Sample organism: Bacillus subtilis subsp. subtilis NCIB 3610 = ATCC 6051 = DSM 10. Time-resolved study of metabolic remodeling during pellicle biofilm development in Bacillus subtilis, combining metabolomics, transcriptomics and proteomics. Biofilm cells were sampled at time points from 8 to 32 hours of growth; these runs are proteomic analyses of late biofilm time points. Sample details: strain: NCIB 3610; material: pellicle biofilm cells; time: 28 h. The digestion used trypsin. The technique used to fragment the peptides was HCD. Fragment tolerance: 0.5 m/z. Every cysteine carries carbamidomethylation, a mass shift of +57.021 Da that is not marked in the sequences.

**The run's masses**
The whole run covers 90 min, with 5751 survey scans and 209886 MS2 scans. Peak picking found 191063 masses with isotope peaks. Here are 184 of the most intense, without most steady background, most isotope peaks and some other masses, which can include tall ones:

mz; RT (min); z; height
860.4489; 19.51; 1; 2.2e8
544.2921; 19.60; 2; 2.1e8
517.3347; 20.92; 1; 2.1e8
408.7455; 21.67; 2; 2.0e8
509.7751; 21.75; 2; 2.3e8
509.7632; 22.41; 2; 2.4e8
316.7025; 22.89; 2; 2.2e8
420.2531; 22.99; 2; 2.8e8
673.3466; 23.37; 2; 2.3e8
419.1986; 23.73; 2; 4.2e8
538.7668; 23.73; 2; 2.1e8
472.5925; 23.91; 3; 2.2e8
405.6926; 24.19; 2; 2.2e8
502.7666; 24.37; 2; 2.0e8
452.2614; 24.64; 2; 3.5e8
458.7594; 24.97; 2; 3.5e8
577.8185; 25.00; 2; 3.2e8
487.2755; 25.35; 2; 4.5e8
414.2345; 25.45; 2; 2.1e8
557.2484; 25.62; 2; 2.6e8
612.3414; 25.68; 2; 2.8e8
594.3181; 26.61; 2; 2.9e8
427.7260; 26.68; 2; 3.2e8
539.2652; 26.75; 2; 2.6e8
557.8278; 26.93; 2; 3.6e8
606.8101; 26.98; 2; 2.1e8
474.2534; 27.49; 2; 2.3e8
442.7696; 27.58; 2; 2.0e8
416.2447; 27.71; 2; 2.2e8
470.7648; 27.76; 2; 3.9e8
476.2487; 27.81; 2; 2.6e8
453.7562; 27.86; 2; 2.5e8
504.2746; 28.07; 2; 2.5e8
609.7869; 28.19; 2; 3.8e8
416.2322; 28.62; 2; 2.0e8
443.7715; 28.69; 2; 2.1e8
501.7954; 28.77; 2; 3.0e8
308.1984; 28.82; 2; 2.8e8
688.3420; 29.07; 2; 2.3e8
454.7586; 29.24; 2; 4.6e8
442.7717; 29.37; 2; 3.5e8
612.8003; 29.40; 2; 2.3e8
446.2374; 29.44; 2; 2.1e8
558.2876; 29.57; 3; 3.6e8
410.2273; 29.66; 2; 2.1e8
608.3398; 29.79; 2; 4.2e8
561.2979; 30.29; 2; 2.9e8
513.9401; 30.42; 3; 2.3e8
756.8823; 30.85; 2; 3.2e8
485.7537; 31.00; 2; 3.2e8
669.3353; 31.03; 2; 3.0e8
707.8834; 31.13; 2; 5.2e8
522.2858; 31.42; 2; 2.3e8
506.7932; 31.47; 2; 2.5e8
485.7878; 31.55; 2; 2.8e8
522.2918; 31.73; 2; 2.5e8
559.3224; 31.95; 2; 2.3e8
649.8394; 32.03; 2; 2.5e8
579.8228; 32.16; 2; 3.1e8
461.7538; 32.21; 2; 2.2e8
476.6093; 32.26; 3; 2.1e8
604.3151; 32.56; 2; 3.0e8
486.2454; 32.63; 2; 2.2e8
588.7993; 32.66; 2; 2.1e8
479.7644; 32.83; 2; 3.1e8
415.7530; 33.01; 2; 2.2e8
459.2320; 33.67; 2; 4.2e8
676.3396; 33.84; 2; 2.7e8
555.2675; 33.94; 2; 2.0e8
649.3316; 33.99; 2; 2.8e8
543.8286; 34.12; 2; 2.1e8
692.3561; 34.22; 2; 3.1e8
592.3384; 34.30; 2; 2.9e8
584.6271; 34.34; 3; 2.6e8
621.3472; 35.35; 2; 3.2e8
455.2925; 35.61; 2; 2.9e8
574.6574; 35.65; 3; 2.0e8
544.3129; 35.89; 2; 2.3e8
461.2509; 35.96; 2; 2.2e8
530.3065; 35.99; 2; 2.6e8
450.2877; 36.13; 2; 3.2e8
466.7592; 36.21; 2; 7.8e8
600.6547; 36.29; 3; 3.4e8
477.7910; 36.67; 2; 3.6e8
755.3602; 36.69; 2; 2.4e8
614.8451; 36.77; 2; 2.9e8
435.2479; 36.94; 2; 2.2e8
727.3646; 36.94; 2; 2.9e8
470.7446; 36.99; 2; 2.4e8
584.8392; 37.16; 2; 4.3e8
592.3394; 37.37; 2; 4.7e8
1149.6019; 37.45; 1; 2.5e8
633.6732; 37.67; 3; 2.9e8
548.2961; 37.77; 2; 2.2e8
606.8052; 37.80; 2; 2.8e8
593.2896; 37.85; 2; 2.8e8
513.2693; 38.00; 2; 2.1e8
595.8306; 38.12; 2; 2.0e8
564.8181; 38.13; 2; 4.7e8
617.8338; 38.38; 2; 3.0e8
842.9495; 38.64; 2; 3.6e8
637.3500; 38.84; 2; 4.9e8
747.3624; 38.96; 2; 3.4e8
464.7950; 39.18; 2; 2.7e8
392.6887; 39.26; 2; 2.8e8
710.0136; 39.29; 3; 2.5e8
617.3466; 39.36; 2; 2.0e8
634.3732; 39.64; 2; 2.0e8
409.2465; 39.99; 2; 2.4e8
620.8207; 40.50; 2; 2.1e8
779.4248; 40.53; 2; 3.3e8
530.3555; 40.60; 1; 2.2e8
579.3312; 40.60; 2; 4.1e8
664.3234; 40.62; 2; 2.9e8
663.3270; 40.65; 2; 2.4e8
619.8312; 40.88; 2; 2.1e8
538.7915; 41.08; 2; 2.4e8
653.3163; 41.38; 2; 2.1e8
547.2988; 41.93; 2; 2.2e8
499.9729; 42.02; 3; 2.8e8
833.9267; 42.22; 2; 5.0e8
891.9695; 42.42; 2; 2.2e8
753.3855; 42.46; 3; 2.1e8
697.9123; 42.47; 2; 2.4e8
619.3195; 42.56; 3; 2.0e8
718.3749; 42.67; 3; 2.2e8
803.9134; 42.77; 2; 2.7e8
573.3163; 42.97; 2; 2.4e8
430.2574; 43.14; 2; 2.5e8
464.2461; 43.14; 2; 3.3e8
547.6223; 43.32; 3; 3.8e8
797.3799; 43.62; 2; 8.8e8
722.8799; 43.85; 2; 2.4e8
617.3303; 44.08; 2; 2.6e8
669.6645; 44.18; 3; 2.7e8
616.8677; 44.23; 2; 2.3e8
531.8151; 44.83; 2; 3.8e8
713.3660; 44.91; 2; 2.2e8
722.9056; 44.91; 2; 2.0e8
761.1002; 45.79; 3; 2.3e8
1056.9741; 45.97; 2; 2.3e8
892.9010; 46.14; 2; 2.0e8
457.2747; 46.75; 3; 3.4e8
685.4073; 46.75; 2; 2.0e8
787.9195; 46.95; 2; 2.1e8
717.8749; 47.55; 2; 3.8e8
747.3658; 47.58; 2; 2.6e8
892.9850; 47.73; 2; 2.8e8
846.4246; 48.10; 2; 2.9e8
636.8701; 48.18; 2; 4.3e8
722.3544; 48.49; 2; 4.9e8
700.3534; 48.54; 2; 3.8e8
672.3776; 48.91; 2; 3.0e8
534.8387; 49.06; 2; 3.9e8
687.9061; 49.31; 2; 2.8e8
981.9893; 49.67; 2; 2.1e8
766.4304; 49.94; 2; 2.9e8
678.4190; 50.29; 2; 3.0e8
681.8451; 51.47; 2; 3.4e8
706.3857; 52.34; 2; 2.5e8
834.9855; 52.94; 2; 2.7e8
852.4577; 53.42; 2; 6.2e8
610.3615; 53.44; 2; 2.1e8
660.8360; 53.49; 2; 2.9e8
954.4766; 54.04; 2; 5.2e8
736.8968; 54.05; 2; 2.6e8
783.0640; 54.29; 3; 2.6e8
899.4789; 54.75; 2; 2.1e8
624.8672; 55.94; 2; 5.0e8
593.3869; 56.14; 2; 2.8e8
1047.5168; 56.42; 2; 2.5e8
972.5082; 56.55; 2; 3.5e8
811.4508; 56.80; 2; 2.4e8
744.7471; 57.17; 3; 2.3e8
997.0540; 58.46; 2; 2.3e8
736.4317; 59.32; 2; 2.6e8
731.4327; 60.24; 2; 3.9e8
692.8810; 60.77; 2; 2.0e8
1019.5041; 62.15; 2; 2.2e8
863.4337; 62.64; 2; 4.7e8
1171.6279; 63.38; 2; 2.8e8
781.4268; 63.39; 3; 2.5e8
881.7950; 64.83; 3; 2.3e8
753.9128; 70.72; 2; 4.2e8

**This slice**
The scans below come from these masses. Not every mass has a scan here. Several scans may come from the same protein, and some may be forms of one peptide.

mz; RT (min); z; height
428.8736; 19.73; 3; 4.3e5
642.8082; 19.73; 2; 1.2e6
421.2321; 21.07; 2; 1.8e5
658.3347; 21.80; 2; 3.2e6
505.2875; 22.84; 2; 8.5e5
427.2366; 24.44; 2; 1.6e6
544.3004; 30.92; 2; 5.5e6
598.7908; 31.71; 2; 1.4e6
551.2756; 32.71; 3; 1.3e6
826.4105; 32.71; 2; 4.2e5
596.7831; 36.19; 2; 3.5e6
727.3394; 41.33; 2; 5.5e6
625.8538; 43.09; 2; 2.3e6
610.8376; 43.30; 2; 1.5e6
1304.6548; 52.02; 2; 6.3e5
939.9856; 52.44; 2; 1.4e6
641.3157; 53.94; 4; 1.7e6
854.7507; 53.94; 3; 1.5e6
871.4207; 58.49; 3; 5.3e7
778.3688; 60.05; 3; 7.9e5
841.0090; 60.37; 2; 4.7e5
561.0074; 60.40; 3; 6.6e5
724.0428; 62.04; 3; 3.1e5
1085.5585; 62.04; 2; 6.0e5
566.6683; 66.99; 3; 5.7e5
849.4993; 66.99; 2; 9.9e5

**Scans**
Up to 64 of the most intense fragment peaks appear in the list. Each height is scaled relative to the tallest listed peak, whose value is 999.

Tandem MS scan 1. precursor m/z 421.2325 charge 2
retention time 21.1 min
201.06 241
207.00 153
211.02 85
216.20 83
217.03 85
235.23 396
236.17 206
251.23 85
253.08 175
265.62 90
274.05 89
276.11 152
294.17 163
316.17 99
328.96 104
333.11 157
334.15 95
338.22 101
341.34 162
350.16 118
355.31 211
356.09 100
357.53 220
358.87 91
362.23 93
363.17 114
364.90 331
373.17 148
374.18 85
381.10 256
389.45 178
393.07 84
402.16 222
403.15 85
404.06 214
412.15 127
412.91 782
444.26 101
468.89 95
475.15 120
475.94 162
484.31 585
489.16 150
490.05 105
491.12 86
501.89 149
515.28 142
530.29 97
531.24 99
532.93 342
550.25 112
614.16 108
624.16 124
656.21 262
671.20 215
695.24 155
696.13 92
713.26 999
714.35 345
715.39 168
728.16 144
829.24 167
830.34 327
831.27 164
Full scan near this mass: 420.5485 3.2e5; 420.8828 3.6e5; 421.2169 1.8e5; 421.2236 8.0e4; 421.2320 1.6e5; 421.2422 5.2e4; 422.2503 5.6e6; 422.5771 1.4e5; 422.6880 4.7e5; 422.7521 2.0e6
First choice: KGFQSFK (prob. 90%)
Source protein: Chemotaxis protein methyltransferase (cheR, P31105)
Marked peaks: y6 (713.26) | y6+i (714.35) | y5 (656.21) | y3 (381.10) | y2 (294.17) | b3 (333.11) | b6 (695.24) | y2-H2O (276.11) | precursor-H2O²⁺ (412.15) | b5-NH3 (531.24) | b3-NH3 (316.17) | b6+i (696.13)

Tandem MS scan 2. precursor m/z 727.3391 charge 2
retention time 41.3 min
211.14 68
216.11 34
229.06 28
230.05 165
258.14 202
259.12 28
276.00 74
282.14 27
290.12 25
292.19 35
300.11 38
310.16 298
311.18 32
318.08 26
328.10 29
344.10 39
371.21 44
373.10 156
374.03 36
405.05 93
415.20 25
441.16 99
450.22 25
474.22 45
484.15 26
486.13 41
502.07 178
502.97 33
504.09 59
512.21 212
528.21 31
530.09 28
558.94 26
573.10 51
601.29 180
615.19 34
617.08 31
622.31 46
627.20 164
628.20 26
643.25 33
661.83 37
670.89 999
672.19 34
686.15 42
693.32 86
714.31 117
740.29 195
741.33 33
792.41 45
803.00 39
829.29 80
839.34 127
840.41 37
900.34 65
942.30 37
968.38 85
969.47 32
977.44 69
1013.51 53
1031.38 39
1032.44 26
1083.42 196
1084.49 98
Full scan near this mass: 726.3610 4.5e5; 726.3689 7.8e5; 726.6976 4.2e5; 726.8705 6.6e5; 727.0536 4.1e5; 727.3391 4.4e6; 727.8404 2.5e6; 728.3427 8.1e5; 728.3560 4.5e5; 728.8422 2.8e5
First choice: IPCDEVIDAMYK (prob. 99%)
Source protein: Probable L-serine dehydratase, alpha chain (sdaAA, O34607)
Marked peaks: y11²⁺ (670.89) | y2 (310.16) | y4 (512.21) | y9 (1083.42) | y6 (740.29) | y5 (627.20) | y7 (839.34) | b6 (714.31) | y3 (441.16) | y9+i (1084.49) | y8 (968.38) | b2 (211.14) | b9 (1013.51) | y10²⁺ (622.31) | b3 (371.21) | b4 (486.13) | b8 (942.30) | y7+i (840.41) | y2-H2O (292.19) | b5 (615.19) | y6+i (741.33) | y8+i (969.47) | y5+i (628.20)

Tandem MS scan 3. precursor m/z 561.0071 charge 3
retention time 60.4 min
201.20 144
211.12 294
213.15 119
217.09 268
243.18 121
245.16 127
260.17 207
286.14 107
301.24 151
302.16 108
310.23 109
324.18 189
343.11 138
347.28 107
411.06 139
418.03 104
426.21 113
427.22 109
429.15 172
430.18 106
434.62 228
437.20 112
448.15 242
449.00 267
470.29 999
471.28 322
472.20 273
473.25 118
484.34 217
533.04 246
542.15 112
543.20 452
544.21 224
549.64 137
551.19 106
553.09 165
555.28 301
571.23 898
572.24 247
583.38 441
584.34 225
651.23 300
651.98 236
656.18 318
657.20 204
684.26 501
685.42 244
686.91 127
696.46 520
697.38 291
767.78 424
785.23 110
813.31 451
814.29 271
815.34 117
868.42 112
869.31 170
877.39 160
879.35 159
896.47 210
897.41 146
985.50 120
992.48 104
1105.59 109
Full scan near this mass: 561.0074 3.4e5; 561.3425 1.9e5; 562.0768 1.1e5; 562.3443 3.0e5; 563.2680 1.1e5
First choice: RWEVLETAILPLIK (prob. 99%)
Source protein: Chemotaxis protein methyltransferase (cheR, P31105)
Marked peaks: y4 (470.29) | b4 (571.23) | y6 (696.46) | b5 (684.26) | b6 (813.31) | y5 (583.38) | b13²⁺ (767.78) | y4+i (471.28) | precursor-H2O³⁺ (555.28) | y6+i (697.38) | b6+i (814.29) | b4+i (572.24) | b5+i (685.42) | y5+i (584.34) | b8-H2O²⁺ (484.34) | b7-H2O (896.47) | y2 (260.17) | b7-H2O+i (897.41) | b2 (343.11) | y2-NH3 (243.18) | b8 (985.50) | b4²⁺ (286.14)

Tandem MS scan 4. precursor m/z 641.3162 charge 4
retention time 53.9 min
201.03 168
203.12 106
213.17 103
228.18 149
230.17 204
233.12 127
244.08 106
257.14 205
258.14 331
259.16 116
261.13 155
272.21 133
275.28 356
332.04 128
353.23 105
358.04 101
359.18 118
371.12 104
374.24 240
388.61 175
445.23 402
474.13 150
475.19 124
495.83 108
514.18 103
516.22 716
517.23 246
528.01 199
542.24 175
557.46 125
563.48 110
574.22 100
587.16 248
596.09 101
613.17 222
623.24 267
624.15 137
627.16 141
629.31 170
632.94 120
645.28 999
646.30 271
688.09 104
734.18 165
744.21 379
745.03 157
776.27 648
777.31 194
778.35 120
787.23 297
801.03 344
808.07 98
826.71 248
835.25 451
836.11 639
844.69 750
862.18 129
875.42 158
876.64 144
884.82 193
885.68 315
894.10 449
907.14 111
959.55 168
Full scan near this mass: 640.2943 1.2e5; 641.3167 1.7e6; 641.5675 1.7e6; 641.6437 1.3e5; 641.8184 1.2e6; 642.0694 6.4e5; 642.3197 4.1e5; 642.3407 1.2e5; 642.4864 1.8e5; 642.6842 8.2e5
First choice: TKEDIFQQMDHNLSVMEAAVQK (prob. 99%)
Source protein: Probable L-serine dehydratase, alpha chain (sdaAA, O34607)
Marked peaks: y6 (645.28) | b14²⁺ (844.69) | y5 (516.22) | y7 (776.27) | b15²⁺ (894.10) | y4 (445.23) | b12²⁺ (744.21) | y2 (275.28) | b13²⁺ (801.03) | y6+i (646.30) | b5 (587.16) | y5+i (517.23) | y3 (374.24) | y2-H2O (257.14) | b2 (230.17) | y7+i (777.31) | b16²⁺ (959.55) | b6 (734.18) | y8 (875.42) | b4 (474.13) | b3 (359.18) | b8²⁺ (495.83)

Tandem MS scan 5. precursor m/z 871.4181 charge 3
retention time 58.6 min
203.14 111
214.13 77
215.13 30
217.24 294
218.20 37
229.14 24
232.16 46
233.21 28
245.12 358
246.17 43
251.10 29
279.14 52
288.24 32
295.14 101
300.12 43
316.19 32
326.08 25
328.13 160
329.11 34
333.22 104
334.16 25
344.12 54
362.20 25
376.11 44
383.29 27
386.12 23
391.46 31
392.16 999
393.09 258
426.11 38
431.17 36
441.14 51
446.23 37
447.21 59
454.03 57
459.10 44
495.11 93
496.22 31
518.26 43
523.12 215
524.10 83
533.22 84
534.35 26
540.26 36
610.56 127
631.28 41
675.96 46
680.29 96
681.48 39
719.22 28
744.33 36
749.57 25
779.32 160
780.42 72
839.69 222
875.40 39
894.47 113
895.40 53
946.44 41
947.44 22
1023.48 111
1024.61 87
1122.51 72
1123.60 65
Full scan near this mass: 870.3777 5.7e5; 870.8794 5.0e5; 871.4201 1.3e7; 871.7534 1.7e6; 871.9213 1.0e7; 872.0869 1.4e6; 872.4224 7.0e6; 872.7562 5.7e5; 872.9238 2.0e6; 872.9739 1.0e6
First choice: IWSAACSTGEEPYTLAMLLDQQK (prob. 90%)
Source protein: Chemotaxis protein methyltransferase (cheR, P31105)
Marked peaks: y14²⁺ (839.69) | y4 (518.26) | b2 (300.12) | y5 (631.28) | y8 (946.44) | y7 (875.40) | y6 (744.33) | y8+i (947.44)

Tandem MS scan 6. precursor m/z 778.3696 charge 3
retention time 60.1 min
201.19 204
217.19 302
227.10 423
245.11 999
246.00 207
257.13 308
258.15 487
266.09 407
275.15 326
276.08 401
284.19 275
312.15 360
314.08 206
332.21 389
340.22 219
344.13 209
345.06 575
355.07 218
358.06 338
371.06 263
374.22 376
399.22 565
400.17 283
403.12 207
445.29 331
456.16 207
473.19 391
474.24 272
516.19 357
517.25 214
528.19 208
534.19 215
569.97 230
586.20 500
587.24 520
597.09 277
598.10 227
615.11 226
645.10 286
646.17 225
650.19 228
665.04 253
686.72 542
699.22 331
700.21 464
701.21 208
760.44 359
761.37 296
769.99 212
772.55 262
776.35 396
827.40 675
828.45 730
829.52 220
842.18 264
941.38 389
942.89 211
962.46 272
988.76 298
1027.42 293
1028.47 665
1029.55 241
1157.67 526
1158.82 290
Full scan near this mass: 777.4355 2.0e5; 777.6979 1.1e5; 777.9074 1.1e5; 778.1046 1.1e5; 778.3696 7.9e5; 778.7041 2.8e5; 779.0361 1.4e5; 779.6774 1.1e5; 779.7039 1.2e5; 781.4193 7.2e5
Relative to scan 4, this peptide measures about 229.15 Da lighter. Recurring here: scan 4's y2, y3, y4, y5, y6 and y7. Shifted by that mass, divided by the ion's charge: that scan's b4 to 245.11 (b2 here), b5 to 358.06 (b3 here), b13²⁺ to 686.72 (b11²⁺ here).
First choice: EDIFQQMDHNLSVMEAAVQK (prob. 99%)
Source protein: Probable L-serine dehydratase, alpha chain (sdaAA, O34607)
Marked peaks: b2 (245.11) | b11²⁺ (686.72) | y7 (776.35) | y3 (374.22) | y5 (516.19) | b3 (358.06) | y4 (445.29) | y2 (275.15) | y2-H2O (257.13) | a2 (217.19) | y17²⁺ (988.76) | y6 (645.10) | y9 (962.46) | precursor-H2O³⁺ (772.55) | b3-H2O (340.22)

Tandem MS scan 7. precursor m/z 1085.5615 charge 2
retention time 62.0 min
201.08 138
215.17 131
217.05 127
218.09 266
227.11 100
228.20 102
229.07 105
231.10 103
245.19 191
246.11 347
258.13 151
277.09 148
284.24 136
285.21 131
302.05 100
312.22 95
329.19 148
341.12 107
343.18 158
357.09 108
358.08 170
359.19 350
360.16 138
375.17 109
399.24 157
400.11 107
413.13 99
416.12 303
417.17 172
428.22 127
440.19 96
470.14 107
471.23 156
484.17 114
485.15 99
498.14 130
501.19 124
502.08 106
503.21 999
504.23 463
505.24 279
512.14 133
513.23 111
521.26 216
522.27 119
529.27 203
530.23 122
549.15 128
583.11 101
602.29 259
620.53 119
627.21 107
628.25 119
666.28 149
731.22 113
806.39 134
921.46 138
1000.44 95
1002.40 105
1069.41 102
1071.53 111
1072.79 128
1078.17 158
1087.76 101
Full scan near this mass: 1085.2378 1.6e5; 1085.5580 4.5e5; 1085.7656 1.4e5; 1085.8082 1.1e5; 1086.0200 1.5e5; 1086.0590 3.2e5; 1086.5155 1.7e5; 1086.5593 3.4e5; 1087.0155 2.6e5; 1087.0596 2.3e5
First choice: NMLGLVCDPVAGLVEVPCVK (prob. 99%)
Source protein: Probable L-serine dehydratase, alpha chain (sdaAA, O34607)
Marked peaks: y4 (503.21) | b3 (359.19) | y2 (246.11) | b4 (416.12) | a2 (218.09) | y5 (602.29) | b5 (529.27) | b5-NH3 (512.14) | a5 (501.19) | b6 (628.25) | y6 (731.22) | y10 (1071.53) | b3-H2O (341.12) | b2-NH3 or y2-NH3 (229.07) | b9 or y9 (1000.44)

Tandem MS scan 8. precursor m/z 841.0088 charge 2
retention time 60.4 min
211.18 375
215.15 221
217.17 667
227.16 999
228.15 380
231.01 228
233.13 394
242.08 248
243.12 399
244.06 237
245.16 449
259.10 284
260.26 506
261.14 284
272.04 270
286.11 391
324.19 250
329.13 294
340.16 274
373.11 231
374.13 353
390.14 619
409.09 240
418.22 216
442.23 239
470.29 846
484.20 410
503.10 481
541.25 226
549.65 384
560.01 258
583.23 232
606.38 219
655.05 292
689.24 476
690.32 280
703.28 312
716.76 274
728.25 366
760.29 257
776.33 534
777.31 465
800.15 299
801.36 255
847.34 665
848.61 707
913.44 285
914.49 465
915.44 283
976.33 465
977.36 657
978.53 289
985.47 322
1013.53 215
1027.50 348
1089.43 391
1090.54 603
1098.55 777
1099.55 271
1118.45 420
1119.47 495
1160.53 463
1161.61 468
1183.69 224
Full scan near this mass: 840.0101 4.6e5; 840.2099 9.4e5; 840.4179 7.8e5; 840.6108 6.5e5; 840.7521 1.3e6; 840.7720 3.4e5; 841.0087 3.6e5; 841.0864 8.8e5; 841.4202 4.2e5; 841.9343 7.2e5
The same neutral mass as scan 3, in a different charge state and at about the same time. Shared peaks include that scan's b8, y2, y4 and y5.
First choice: RWEVLETAILPLIK (prob. 90%)
Source protein: Chemotaxis protein methyltransferase (cheR, P31105)
Marked peaks: y4 (470.29) | b9 (1098.55) | y2 (260.26) | b7 (914.49) | b8 (985.47) | b11²⁺ (655.05) | b7+i (915.44) | b9+i (1099.55) | y2-H2O (242.08) | y5 (583.23) | y3 (373.11) | a10 (1183.69) | b10²⁺ (606.38)

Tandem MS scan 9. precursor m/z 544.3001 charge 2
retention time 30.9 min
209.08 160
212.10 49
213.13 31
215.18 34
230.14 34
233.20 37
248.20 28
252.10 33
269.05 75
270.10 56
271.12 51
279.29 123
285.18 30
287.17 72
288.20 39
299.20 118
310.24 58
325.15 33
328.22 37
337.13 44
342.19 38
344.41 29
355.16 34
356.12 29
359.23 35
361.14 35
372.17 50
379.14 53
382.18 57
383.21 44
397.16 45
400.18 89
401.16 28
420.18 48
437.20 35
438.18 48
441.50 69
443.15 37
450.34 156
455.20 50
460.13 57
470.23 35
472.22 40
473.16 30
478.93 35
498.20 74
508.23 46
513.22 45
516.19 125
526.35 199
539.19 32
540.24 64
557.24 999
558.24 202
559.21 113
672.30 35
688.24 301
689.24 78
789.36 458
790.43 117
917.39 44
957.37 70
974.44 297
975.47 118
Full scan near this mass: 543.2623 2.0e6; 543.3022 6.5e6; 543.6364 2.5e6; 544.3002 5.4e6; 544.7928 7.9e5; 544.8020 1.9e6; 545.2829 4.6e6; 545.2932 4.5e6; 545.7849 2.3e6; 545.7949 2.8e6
First choice: IGQTMPTALR (prob. 99%)
Source protein: Probable L-serine dehydratase, alpha chain (sdaAA, O34607)
Marked peaks: y5 (557.24) | y7 (789.36) | y6 (688.24) | y9 (974.44) | y5+i (558.24) | y8-H2O²⁺ (450.34) | y5²⁺ (279.29) | b3 (299.20) | y9+i (975.47) | y7+i (790.43) | b4 (400.18) | y6+i (689.24) | y9-NH3 (957.37) | y5-NH3 (540.24) | y4 (460.13) | b4-H2O (382.18) | a4 (372.17) | b5-H2O (513.22) | y8 (917.39) | y3-NH3 (342.19) | y4-NH3 (443.15) | y3 (359.23) | y5-H2O (539.19) | b4+i (401.16)

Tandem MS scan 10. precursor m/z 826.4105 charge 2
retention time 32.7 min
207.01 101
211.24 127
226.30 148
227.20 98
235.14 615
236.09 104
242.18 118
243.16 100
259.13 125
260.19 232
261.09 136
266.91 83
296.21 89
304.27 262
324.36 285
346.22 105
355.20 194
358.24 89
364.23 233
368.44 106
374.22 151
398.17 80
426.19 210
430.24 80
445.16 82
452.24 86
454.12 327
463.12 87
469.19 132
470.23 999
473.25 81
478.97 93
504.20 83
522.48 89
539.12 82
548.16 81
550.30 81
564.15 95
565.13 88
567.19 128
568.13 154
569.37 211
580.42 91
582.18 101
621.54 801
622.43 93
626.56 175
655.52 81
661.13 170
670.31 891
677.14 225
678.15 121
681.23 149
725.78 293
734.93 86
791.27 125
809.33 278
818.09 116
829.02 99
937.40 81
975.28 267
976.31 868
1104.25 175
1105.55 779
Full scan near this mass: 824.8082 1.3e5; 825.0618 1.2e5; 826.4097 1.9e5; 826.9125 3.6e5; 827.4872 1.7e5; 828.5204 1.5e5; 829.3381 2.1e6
First choice: AIEPHEGQLLMEER (prob. 99%)
Source protein: Putative 3-methyladenine DNA glycosylase (yxlJ, P94378)
Marked peaks: y11²⁺ (670.31) | y10²⁺ (621.54) | y8 or b9 (975.28) | y5 or b6 (677.14) | y9 (1104.25) | y4 (564.15) | b5 (548.16)

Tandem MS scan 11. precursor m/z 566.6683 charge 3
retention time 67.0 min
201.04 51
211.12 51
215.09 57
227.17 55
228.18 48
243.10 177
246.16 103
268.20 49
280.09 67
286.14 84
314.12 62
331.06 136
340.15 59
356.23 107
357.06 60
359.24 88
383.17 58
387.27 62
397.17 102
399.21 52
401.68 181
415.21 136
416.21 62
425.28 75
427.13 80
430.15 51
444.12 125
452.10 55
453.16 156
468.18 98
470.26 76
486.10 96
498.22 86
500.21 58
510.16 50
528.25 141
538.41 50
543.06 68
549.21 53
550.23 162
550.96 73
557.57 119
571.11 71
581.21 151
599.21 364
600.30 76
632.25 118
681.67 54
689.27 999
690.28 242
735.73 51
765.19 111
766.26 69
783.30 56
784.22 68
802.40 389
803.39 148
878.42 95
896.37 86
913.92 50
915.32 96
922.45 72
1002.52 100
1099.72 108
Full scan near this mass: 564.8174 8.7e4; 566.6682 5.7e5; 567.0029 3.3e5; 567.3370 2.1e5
First choice: TALELAPSLLGCLLVK (prob. 99%)
Source protein: Putative 3-methyladenine DNA glycosylase (yxlJ, P94378)
Marked peaks: y6 (689.27) | y7 (802.40) | b6 (599.21) | y6+i (690.28) | y7²⁺ (401.68) | y10²⁺ (550.23) | b6-H2O (581.21) | y7+i (803.39) | b5 (528.25) | b4 (415.21) | y5 (632.25) | y10 (1099.72) | y2 (246.16) | b4-H2O (397.17) | y9 (1002.52) | y8 (915.32) | b9-H2O (878.42) | y3 (359.24) | b9 (896.37) | b3 (286.14) | b6+i (600.30) | b8-H2O²⁺ (383.17) | b8 (783.30) | b5-H2O (510.16)

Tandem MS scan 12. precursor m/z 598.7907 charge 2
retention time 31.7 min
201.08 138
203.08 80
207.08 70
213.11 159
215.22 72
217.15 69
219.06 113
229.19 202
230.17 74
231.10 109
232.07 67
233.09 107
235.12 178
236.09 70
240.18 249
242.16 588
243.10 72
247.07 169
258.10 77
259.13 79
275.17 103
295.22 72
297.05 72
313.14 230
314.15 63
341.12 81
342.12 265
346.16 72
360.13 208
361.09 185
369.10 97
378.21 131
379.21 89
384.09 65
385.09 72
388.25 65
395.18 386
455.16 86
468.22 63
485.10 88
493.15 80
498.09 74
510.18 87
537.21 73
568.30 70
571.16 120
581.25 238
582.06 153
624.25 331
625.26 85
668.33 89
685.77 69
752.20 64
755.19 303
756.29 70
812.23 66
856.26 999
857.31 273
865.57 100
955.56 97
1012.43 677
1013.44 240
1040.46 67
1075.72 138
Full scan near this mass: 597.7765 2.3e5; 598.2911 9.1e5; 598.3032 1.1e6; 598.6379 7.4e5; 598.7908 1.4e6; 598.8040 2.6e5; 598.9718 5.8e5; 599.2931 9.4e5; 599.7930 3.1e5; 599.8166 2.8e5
First choice: ALGVTMNDYGR (prob. 99%)
Source protein: Putative 3-methyladenine DNA glycosylase (yxlJ, P94378)
Marked peaks: y7 (856.26) | y9 (1012.43) | b3 (242.16) | y3 (395.18) | y5 (624.25) | y6 (755.19) | y7+i (857.31) | y9+i (1013.44) | a4 or y5²⁺ (313.14) | y6²⁺ or y3-NH3 (378.21) | y4 (510.18) | y5+i (625.26) | b4 (341.12) | y4-NH3 (493.15) | y6+i (756.29)

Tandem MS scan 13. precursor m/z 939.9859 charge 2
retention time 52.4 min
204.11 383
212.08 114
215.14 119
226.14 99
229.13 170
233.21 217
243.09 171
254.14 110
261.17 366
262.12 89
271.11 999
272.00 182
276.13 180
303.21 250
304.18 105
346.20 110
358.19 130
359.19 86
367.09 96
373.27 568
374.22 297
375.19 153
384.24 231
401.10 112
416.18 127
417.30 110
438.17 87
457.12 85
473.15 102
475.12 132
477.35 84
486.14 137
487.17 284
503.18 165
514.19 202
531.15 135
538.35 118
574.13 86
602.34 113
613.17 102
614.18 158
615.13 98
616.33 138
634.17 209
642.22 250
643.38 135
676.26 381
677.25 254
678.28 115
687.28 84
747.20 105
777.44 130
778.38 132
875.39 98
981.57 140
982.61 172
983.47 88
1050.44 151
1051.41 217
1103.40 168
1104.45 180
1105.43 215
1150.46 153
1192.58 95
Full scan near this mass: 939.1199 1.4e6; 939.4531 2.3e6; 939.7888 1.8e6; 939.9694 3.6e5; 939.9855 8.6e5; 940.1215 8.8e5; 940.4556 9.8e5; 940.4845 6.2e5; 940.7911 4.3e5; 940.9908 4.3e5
First choice: NGVLFVGSTEQIFNPEK (prob. 99%)
Source protein: Chemotaxis protein methyltransferase (cheR, P31105)
Marked peaks: b3 (271.11) | y3 (373.27) | y4 (487.17) | b4 (384.24) | y9 (1105.43) | y5 (634.17) | b5-NH3 (514.19) | y2 (276.13) | a3 (243.09) | a5 or y8²⁺ (503.18) | y5-H2O or y11-H2O²⁺ (616.33) | b5 (531.15) | a6 (602.34) | b3-NH3 (254.14) | y6 (747.20) | b6-NH3 (613.17) | y7 or b9 (875.39) | b4-NH3 (367.09) | y10 (1192.58) | b7 (687.28)

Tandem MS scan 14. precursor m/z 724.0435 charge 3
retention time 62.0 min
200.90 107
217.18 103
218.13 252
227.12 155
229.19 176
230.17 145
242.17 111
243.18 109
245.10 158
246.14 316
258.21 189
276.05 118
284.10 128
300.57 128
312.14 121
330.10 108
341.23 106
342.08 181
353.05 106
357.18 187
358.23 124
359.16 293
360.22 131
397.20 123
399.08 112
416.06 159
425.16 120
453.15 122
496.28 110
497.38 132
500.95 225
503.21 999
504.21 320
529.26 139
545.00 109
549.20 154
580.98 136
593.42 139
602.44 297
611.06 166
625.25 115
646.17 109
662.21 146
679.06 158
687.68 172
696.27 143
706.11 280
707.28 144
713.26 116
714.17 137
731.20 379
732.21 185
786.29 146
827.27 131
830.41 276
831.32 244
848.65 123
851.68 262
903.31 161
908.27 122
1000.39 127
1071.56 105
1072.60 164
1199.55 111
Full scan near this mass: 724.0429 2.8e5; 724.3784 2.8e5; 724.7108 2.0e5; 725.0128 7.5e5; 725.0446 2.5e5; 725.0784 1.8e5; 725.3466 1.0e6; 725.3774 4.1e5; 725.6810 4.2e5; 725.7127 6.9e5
Same neutral mass as scan 7, at another charge and at about the same time. The peaks in common include that scan's b3, b4, b5, y4, y5, y6 and y10.
First choice: NMLGLVCDPVAGLVEVPCVK (prob. 99%)
Source protein: Probable L-serine dehydratase, alpha chain (sdaAA, O34607)
Marked peaks: y4 (503.21) | y6 (731.20) | y4+i (504.21) | y2 or b2 (246.14) | y5 (602.44) | b3 (359.16) | y7 (830.41) | a2 (218.13) | y9²⁺ or b9²⁺ (500.95) | y6+i (732.21) | b3-NH3 (342.08) | b8 (903.31) | b4 (416.06) | b5 (529.26) | b9 or y9 (1000.39) | b4-NH3 (399.08) | y10 (1071.56)

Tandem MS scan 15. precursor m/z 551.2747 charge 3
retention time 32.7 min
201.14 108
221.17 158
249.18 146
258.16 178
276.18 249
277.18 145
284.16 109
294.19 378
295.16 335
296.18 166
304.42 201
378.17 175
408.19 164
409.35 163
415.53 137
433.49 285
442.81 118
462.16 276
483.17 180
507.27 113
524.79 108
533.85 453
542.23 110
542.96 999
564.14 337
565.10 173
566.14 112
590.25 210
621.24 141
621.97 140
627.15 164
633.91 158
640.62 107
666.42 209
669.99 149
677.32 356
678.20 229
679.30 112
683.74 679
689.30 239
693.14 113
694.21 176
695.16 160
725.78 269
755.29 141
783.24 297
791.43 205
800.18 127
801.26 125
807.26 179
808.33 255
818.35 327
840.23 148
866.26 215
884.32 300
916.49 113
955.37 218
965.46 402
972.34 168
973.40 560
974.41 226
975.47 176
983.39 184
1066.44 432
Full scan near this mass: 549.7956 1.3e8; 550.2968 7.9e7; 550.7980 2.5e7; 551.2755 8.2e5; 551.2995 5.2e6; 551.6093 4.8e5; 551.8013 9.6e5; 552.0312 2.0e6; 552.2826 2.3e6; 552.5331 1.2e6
Same neutral mass as scan 10, at another charge and at about the same time. Recurring here: scan 10's y4, y10²⁺ and y11²⁺.
First choice: AIEPHEGQLLMEER (prob. 90%)
Source protein: Putative 3-methyladenine DNA glycosylase (yxlJ, P94378)
Marked peaks: y5 or b6 (677.32) | y4 (564.14) | y11²⁺ (669.99) | y10²⁺ (621.24)

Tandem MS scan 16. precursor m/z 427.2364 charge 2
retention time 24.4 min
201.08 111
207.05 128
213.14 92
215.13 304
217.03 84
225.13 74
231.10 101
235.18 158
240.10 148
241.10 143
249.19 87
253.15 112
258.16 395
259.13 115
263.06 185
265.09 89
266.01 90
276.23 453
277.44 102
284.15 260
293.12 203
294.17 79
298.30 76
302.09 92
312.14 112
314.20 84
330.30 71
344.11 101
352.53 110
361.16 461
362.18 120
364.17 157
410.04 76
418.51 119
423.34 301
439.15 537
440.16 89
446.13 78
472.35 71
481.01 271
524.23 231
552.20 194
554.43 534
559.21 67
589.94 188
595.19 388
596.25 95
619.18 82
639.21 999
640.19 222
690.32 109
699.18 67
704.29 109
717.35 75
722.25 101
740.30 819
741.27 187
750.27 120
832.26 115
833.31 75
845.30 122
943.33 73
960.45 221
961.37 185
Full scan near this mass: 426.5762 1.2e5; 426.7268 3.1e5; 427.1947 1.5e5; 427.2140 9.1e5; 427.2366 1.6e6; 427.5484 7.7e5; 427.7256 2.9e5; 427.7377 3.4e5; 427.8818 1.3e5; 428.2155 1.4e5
First choice: LTSLYEK (prob. 90%)
Source protein: Chemotaxis protein methyltransferase (cheR, P31105)
Marked peaks: y5 (639.21) | y6 (740.30) | y3 (439.15) | y2 (276.23) | b2 (215.13) | b3-H2O (284.15) | y5+i (640.19) | y4 (552.20) | y6+i (741.27) | b3 (302.09) | y3+i (440.16)

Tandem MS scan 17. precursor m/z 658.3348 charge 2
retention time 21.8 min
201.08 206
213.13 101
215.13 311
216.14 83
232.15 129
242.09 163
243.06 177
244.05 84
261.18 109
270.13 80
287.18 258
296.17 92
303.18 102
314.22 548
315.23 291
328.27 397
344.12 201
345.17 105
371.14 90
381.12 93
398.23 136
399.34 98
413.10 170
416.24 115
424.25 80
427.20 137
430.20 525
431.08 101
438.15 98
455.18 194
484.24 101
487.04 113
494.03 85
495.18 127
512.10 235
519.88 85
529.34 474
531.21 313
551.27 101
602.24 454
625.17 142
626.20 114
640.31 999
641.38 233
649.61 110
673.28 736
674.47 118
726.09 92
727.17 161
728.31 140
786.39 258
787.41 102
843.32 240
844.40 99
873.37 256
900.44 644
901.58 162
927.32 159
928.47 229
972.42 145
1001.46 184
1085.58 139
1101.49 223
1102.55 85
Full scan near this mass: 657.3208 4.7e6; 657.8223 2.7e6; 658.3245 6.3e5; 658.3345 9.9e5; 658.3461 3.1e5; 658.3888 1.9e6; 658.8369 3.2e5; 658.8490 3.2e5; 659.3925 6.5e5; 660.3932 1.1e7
First choice: ETGQGGLAATPTGR (prob. 99%)
Source protein: Probable L-serine dehydratase, alpha chain (sdaAA, O34607)
Marked peaks: y7 (673.28) | y10 (900.44) | y4 (430.20) | y6 (602.24) | y7-H2O²⁺ (328.27) | y5 (531.21) | y8 (786.39) | y9 (843.32) | b6-H2O (512.10) | b5-H2O (455.18) | y4-NH3 (413.10) | y10+i (901.58) | b7-H2O (625.17) | y12 (1085.58) | y2 (232.15) | y7+i (674.47) | b4 (416.24) | y8+i (787.41) | y4+i (431.08) | y9+i (844.40) | b3-H2O (270.13)

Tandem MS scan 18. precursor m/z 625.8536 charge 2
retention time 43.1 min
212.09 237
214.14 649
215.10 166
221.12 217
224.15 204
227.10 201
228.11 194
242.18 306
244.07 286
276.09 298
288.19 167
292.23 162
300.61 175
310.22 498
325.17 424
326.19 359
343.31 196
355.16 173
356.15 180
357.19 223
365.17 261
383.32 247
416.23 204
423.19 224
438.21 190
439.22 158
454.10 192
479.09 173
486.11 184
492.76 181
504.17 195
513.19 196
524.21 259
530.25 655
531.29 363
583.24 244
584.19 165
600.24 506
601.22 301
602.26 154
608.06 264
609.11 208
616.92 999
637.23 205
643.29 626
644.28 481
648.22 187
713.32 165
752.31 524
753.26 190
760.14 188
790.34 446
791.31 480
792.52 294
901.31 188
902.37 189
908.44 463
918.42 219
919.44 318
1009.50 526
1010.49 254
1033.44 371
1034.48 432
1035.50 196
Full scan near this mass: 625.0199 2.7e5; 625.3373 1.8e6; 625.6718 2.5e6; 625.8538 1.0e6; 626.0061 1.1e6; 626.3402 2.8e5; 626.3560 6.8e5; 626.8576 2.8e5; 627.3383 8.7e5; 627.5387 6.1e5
First choice: QLTGVDLTLYK (prob. 99%)
Source protein: Chemotaxis protein methyltransferase (cheR, P31105)
Marked peaks: precursor-H2O²⁺ (616.92) | a2 (214.14) | y9 (1009.50) | y6 (752.31) | y2 (310.22) | y8 (908.44) | b3-H2O (325.17) | b2 (242.18) | y4 (524.21) | y9+i (1010.49) | y3 (423.19) | y5 (637.23) | b2-H2O (224.15) | b3 (343.31) | y6+i (753.26)

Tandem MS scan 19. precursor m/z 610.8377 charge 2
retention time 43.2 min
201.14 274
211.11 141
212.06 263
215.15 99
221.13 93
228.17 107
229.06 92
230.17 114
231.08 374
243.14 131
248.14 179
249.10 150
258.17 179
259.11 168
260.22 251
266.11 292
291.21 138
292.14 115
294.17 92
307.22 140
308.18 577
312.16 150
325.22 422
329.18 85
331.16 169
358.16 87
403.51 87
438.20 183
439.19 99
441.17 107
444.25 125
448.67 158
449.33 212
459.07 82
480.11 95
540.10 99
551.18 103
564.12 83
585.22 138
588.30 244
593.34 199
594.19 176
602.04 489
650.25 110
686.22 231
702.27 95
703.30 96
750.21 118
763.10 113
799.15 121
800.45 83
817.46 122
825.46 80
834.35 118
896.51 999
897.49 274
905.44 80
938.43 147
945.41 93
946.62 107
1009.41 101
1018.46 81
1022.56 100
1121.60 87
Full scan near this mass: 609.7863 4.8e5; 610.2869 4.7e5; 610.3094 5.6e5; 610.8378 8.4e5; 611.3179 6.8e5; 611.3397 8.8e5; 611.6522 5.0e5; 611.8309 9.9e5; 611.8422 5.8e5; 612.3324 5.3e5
First choice: NPLPITFYQK (prob. 99%)
Source protein: Putative 3-methyladenine DNA glycosylase (yxlJ, P94378)
Marked peaks: y7 (896.51) | b3-NH3 (308.18) | precursor-H2O²⁺ (602.04) | b3 (325.22) | y7+i (897.49) | b2 (212.06) | y5 (686.22) | y3 (438.20) | y7²⁺ (448.67) | b3-H2O (307.22) | y4 (585.22) | b8 (946.62) | y8 (1009.41)

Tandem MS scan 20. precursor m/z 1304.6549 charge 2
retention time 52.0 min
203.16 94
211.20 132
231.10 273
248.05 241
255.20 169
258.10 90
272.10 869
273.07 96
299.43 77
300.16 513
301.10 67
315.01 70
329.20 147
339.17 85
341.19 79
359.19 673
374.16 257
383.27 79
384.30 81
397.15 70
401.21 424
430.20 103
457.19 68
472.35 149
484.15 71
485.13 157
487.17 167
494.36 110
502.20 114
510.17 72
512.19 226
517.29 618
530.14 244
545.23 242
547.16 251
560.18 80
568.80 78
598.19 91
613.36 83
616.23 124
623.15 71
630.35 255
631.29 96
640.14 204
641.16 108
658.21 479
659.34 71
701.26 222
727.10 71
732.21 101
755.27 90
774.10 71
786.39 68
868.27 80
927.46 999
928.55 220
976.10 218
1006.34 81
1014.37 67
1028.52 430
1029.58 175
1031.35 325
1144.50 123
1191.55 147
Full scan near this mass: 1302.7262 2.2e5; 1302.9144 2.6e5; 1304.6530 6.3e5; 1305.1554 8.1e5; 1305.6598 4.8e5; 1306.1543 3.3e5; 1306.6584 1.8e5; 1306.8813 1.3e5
First choice: WITEQPLYIESGYTPEAISTGPR (prob. 99%)
Source protein: Putative 3-methyladenine DNA glycosylase (yxlJ, P94378)
Marked peaks: y9 (927.46) | y2 (272.10) | y5 (517.29) | b2 (300.16) | b5 (658.21) | y10 (1028.52) | b3 (401.21) | b8 (1031.35) | y6 (630.35) | b4 (530.14) | b4-H2O (512.19) | y7 (701.26) | y9+i (928.55) | y18²⁺ (976.10) | y10+i (1029.58) | y2-NH3 (255.20) | y3 (329.20) | y11 (1191.55) | b9 (1144.50) | a4 (502.20) | y4 (430.20) | y6+i (631.29) | b6 (755.27) | y6-NH3 (613.36) | b3-H2O (383.27) | b8-NH3 (1014.37)

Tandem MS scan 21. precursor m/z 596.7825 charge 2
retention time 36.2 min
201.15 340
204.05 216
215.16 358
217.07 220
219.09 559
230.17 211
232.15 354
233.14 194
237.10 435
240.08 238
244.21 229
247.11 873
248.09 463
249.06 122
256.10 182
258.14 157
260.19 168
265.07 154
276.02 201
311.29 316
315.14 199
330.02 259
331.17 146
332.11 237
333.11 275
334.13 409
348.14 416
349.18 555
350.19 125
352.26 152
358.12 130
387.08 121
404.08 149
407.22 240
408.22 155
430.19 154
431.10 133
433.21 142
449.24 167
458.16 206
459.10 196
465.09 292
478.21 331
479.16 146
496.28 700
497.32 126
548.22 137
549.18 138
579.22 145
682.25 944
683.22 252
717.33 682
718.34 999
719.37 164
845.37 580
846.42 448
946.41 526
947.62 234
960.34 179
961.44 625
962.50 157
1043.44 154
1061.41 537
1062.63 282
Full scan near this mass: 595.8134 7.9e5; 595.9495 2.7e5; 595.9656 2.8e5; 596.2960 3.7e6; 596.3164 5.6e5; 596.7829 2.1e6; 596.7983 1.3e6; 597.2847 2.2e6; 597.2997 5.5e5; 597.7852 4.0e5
First choice: MDTYSVFTTK (prob. 99%)
Source protein: Chemotaxis protein methyltransferase (cheR, P31105)
Marked peaks: y6 (682.25) | b2 (247.11) | y4 (496.28) | y7 (845.37) | a2 (219.09) | y3 (349.18) | y9 (1061.41) | y8 (946.41) | b3 (348.14) | b3-H2O (330.02) | y6+i (683.22) | y3-NH3 (332.11) | y9-H2O (1043.44) | y4+i (497.32) | y3+i (350.19)

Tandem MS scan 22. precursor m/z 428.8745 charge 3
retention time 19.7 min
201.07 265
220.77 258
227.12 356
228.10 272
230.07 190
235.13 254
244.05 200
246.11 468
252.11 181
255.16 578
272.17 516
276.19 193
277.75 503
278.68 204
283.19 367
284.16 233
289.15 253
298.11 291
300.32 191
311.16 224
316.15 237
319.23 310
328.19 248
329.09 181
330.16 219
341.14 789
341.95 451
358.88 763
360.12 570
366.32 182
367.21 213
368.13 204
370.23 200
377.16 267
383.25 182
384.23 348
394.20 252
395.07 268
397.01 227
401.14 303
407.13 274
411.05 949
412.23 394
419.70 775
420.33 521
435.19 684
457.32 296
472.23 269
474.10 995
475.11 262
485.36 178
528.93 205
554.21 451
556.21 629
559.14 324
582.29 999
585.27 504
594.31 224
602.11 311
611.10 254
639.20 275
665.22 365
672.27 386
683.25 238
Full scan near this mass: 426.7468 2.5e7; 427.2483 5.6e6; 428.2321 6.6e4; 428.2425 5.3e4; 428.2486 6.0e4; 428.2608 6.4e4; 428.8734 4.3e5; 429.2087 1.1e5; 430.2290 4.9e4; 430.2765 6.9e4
First choice: DRYFTQNANR (prob. 99%)
Source protein: Chemotaxis protein methyltransferase (cheR, P31105)
Marked peaks: b4 (582.29) | y4 (474.10) | b3 (435.19) | b9²⁺ (556.21) | b2 (272.17) | y9²⁺ (585.27) | y5 (602.11) | a3 (407.13) | y4+i (475.11) | y2 (289.15) | b5 (683.25) | a2 (244.05)

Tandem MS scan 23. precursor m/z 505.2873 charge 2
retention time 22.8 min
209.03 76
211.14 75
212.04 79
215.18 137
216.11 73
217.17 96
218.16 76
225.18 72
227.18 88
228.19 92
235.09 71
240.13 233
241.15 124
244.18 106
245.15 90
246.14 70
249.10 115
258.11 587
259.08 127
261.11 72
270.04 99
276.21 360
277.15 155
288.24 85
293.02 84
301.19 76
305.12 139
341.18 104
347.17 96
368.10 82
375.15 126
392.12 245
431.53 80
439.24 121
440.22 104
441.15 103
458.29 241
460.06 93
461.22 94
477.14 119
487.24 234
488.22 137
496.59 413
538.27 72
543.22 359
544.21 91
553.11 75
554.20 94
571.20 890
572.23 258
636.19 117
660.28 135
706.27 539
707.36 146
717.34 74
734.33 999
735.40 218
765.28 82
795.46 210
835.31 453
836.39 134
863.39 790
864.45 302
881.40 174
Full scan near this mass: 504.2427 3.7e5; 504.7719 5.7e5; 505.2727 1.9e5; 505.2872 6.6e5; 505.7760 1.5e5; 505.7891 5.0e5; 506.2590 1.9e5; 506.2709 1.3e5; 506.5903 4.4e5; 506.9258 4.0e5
Against scan 16, the neutral mass is about 156.10 Da heavier. Recurring here: that scan's y2 and y3. Shifted by that mass: scan 16's b3 to 458.29 (b4 here).
First choice: RLTSLYEK (prob. 75%)
Source protein: Chemotaxis protein methyltransferase (cheR, P31105), if the peptide is right
Marked peaks: b6 (734.33) | b5 (571.20) | b7 (863.39) | precursor-H2O²⁺ (496.59) | y2 (276.21) | b7+i (864.45) | b5+i (572.23) | b4 (458.29) | b6+i (735.40) | y3 (439.24) | b2 (270.04) | b5-NH3 (554.20) | b5-H2O (553.11) | b6-NH3 (717.34)

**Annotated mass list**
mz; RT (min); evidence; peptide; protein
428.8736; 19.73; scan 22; DRYFTQNANR; cheR
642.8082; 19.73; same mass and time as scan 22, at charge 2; DRYFTQNANR; cheR
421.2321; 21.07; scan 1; KGFQSFK; cheR
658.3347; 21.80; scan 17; ETGQGGLAATPTGR; sdaAA
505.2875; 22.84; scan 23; RLTSLYEK (uncertain); cheR, if the peptide is right
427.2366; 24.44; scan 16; LTSLYEK; cheR
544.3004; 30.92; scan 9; IGQTMPTALR; sdaAA
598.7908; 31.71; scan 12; ALGVTMNDYGR; yxlJ
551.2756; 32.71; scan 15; AIEPHEGQLLMEER; yxlJ
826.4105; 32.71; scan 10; AIEPHEGQLLMEER; yxlJ
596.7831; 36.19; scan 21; MDTYSVFTTK; cheR
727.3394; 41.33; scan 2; IPCDEVIDAMYK; sdaAA
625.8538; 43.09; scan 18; QLTGVDLTLYK; cheR
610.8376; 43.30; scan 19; NPLPITFYQK; yxlJ
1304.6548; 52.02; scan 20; WITEQPLYIESGYTPEAISTGPR; yxlJ
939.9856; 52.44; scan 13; NGVLFVGSTEQIFNPEK; cheR
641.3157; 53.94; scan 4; TKEDIFQQMDHNLSVMEAAVQK; sdaAA
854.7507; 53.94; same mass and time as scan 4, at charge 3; TKEDIFQQMDHNLSVMEAAVQK; sdaAA
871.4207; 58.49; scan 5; IWSAACSTGEEPYTLAMLLDQQK; cheR
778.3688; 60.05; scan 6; EDIFQQMDHNLSVMEAAVQK; sdaAA
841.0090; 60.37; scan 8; RWEVLETAILPLIK; cheR
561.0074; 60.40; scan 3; RWEVLETAILPLIK; cheR
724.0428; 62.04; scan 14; NMLGLVCDPVAGLVEVPCVK; sdaAA
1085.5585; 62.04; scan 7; NMLGLVCDPVAGLVEVPCVK; sdaAA
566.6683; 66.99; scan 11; TALELAPSLLGCLLVK; yxlJ
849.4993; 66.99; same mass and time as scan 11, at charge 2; TALELAPSLLGCLLVK; yxlJ

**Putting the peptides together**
- Scans 1, 3, 5, 8, 13, 16, 18, 21 and 22: 8 peptides of Chemotaxis protein methyltransferase (cheR, P31105). These scans cover residues 1-10, 13-23, 31-44, 77-90, 97-119, 158-167 and 226-242 of its 256 residues. Scan 23 may belong here too.
- Scans 2, 4, 6, 7, 9, 14 and 17: 6 peptides of Probable L-serine dehydratase, alpha chain (sdaAA, O34607). These scans cover residues 34-55, 202-221 and 245-280 of its 300 residues.
- Scans 10, 11, 12, 15, 19 and 20: 5 peptides of Putative 3-methyladenine DNA glycosylase (yxlJ, P94378). These scans cover residues 6-31, 105-118 and 137-170 of its 196 residues.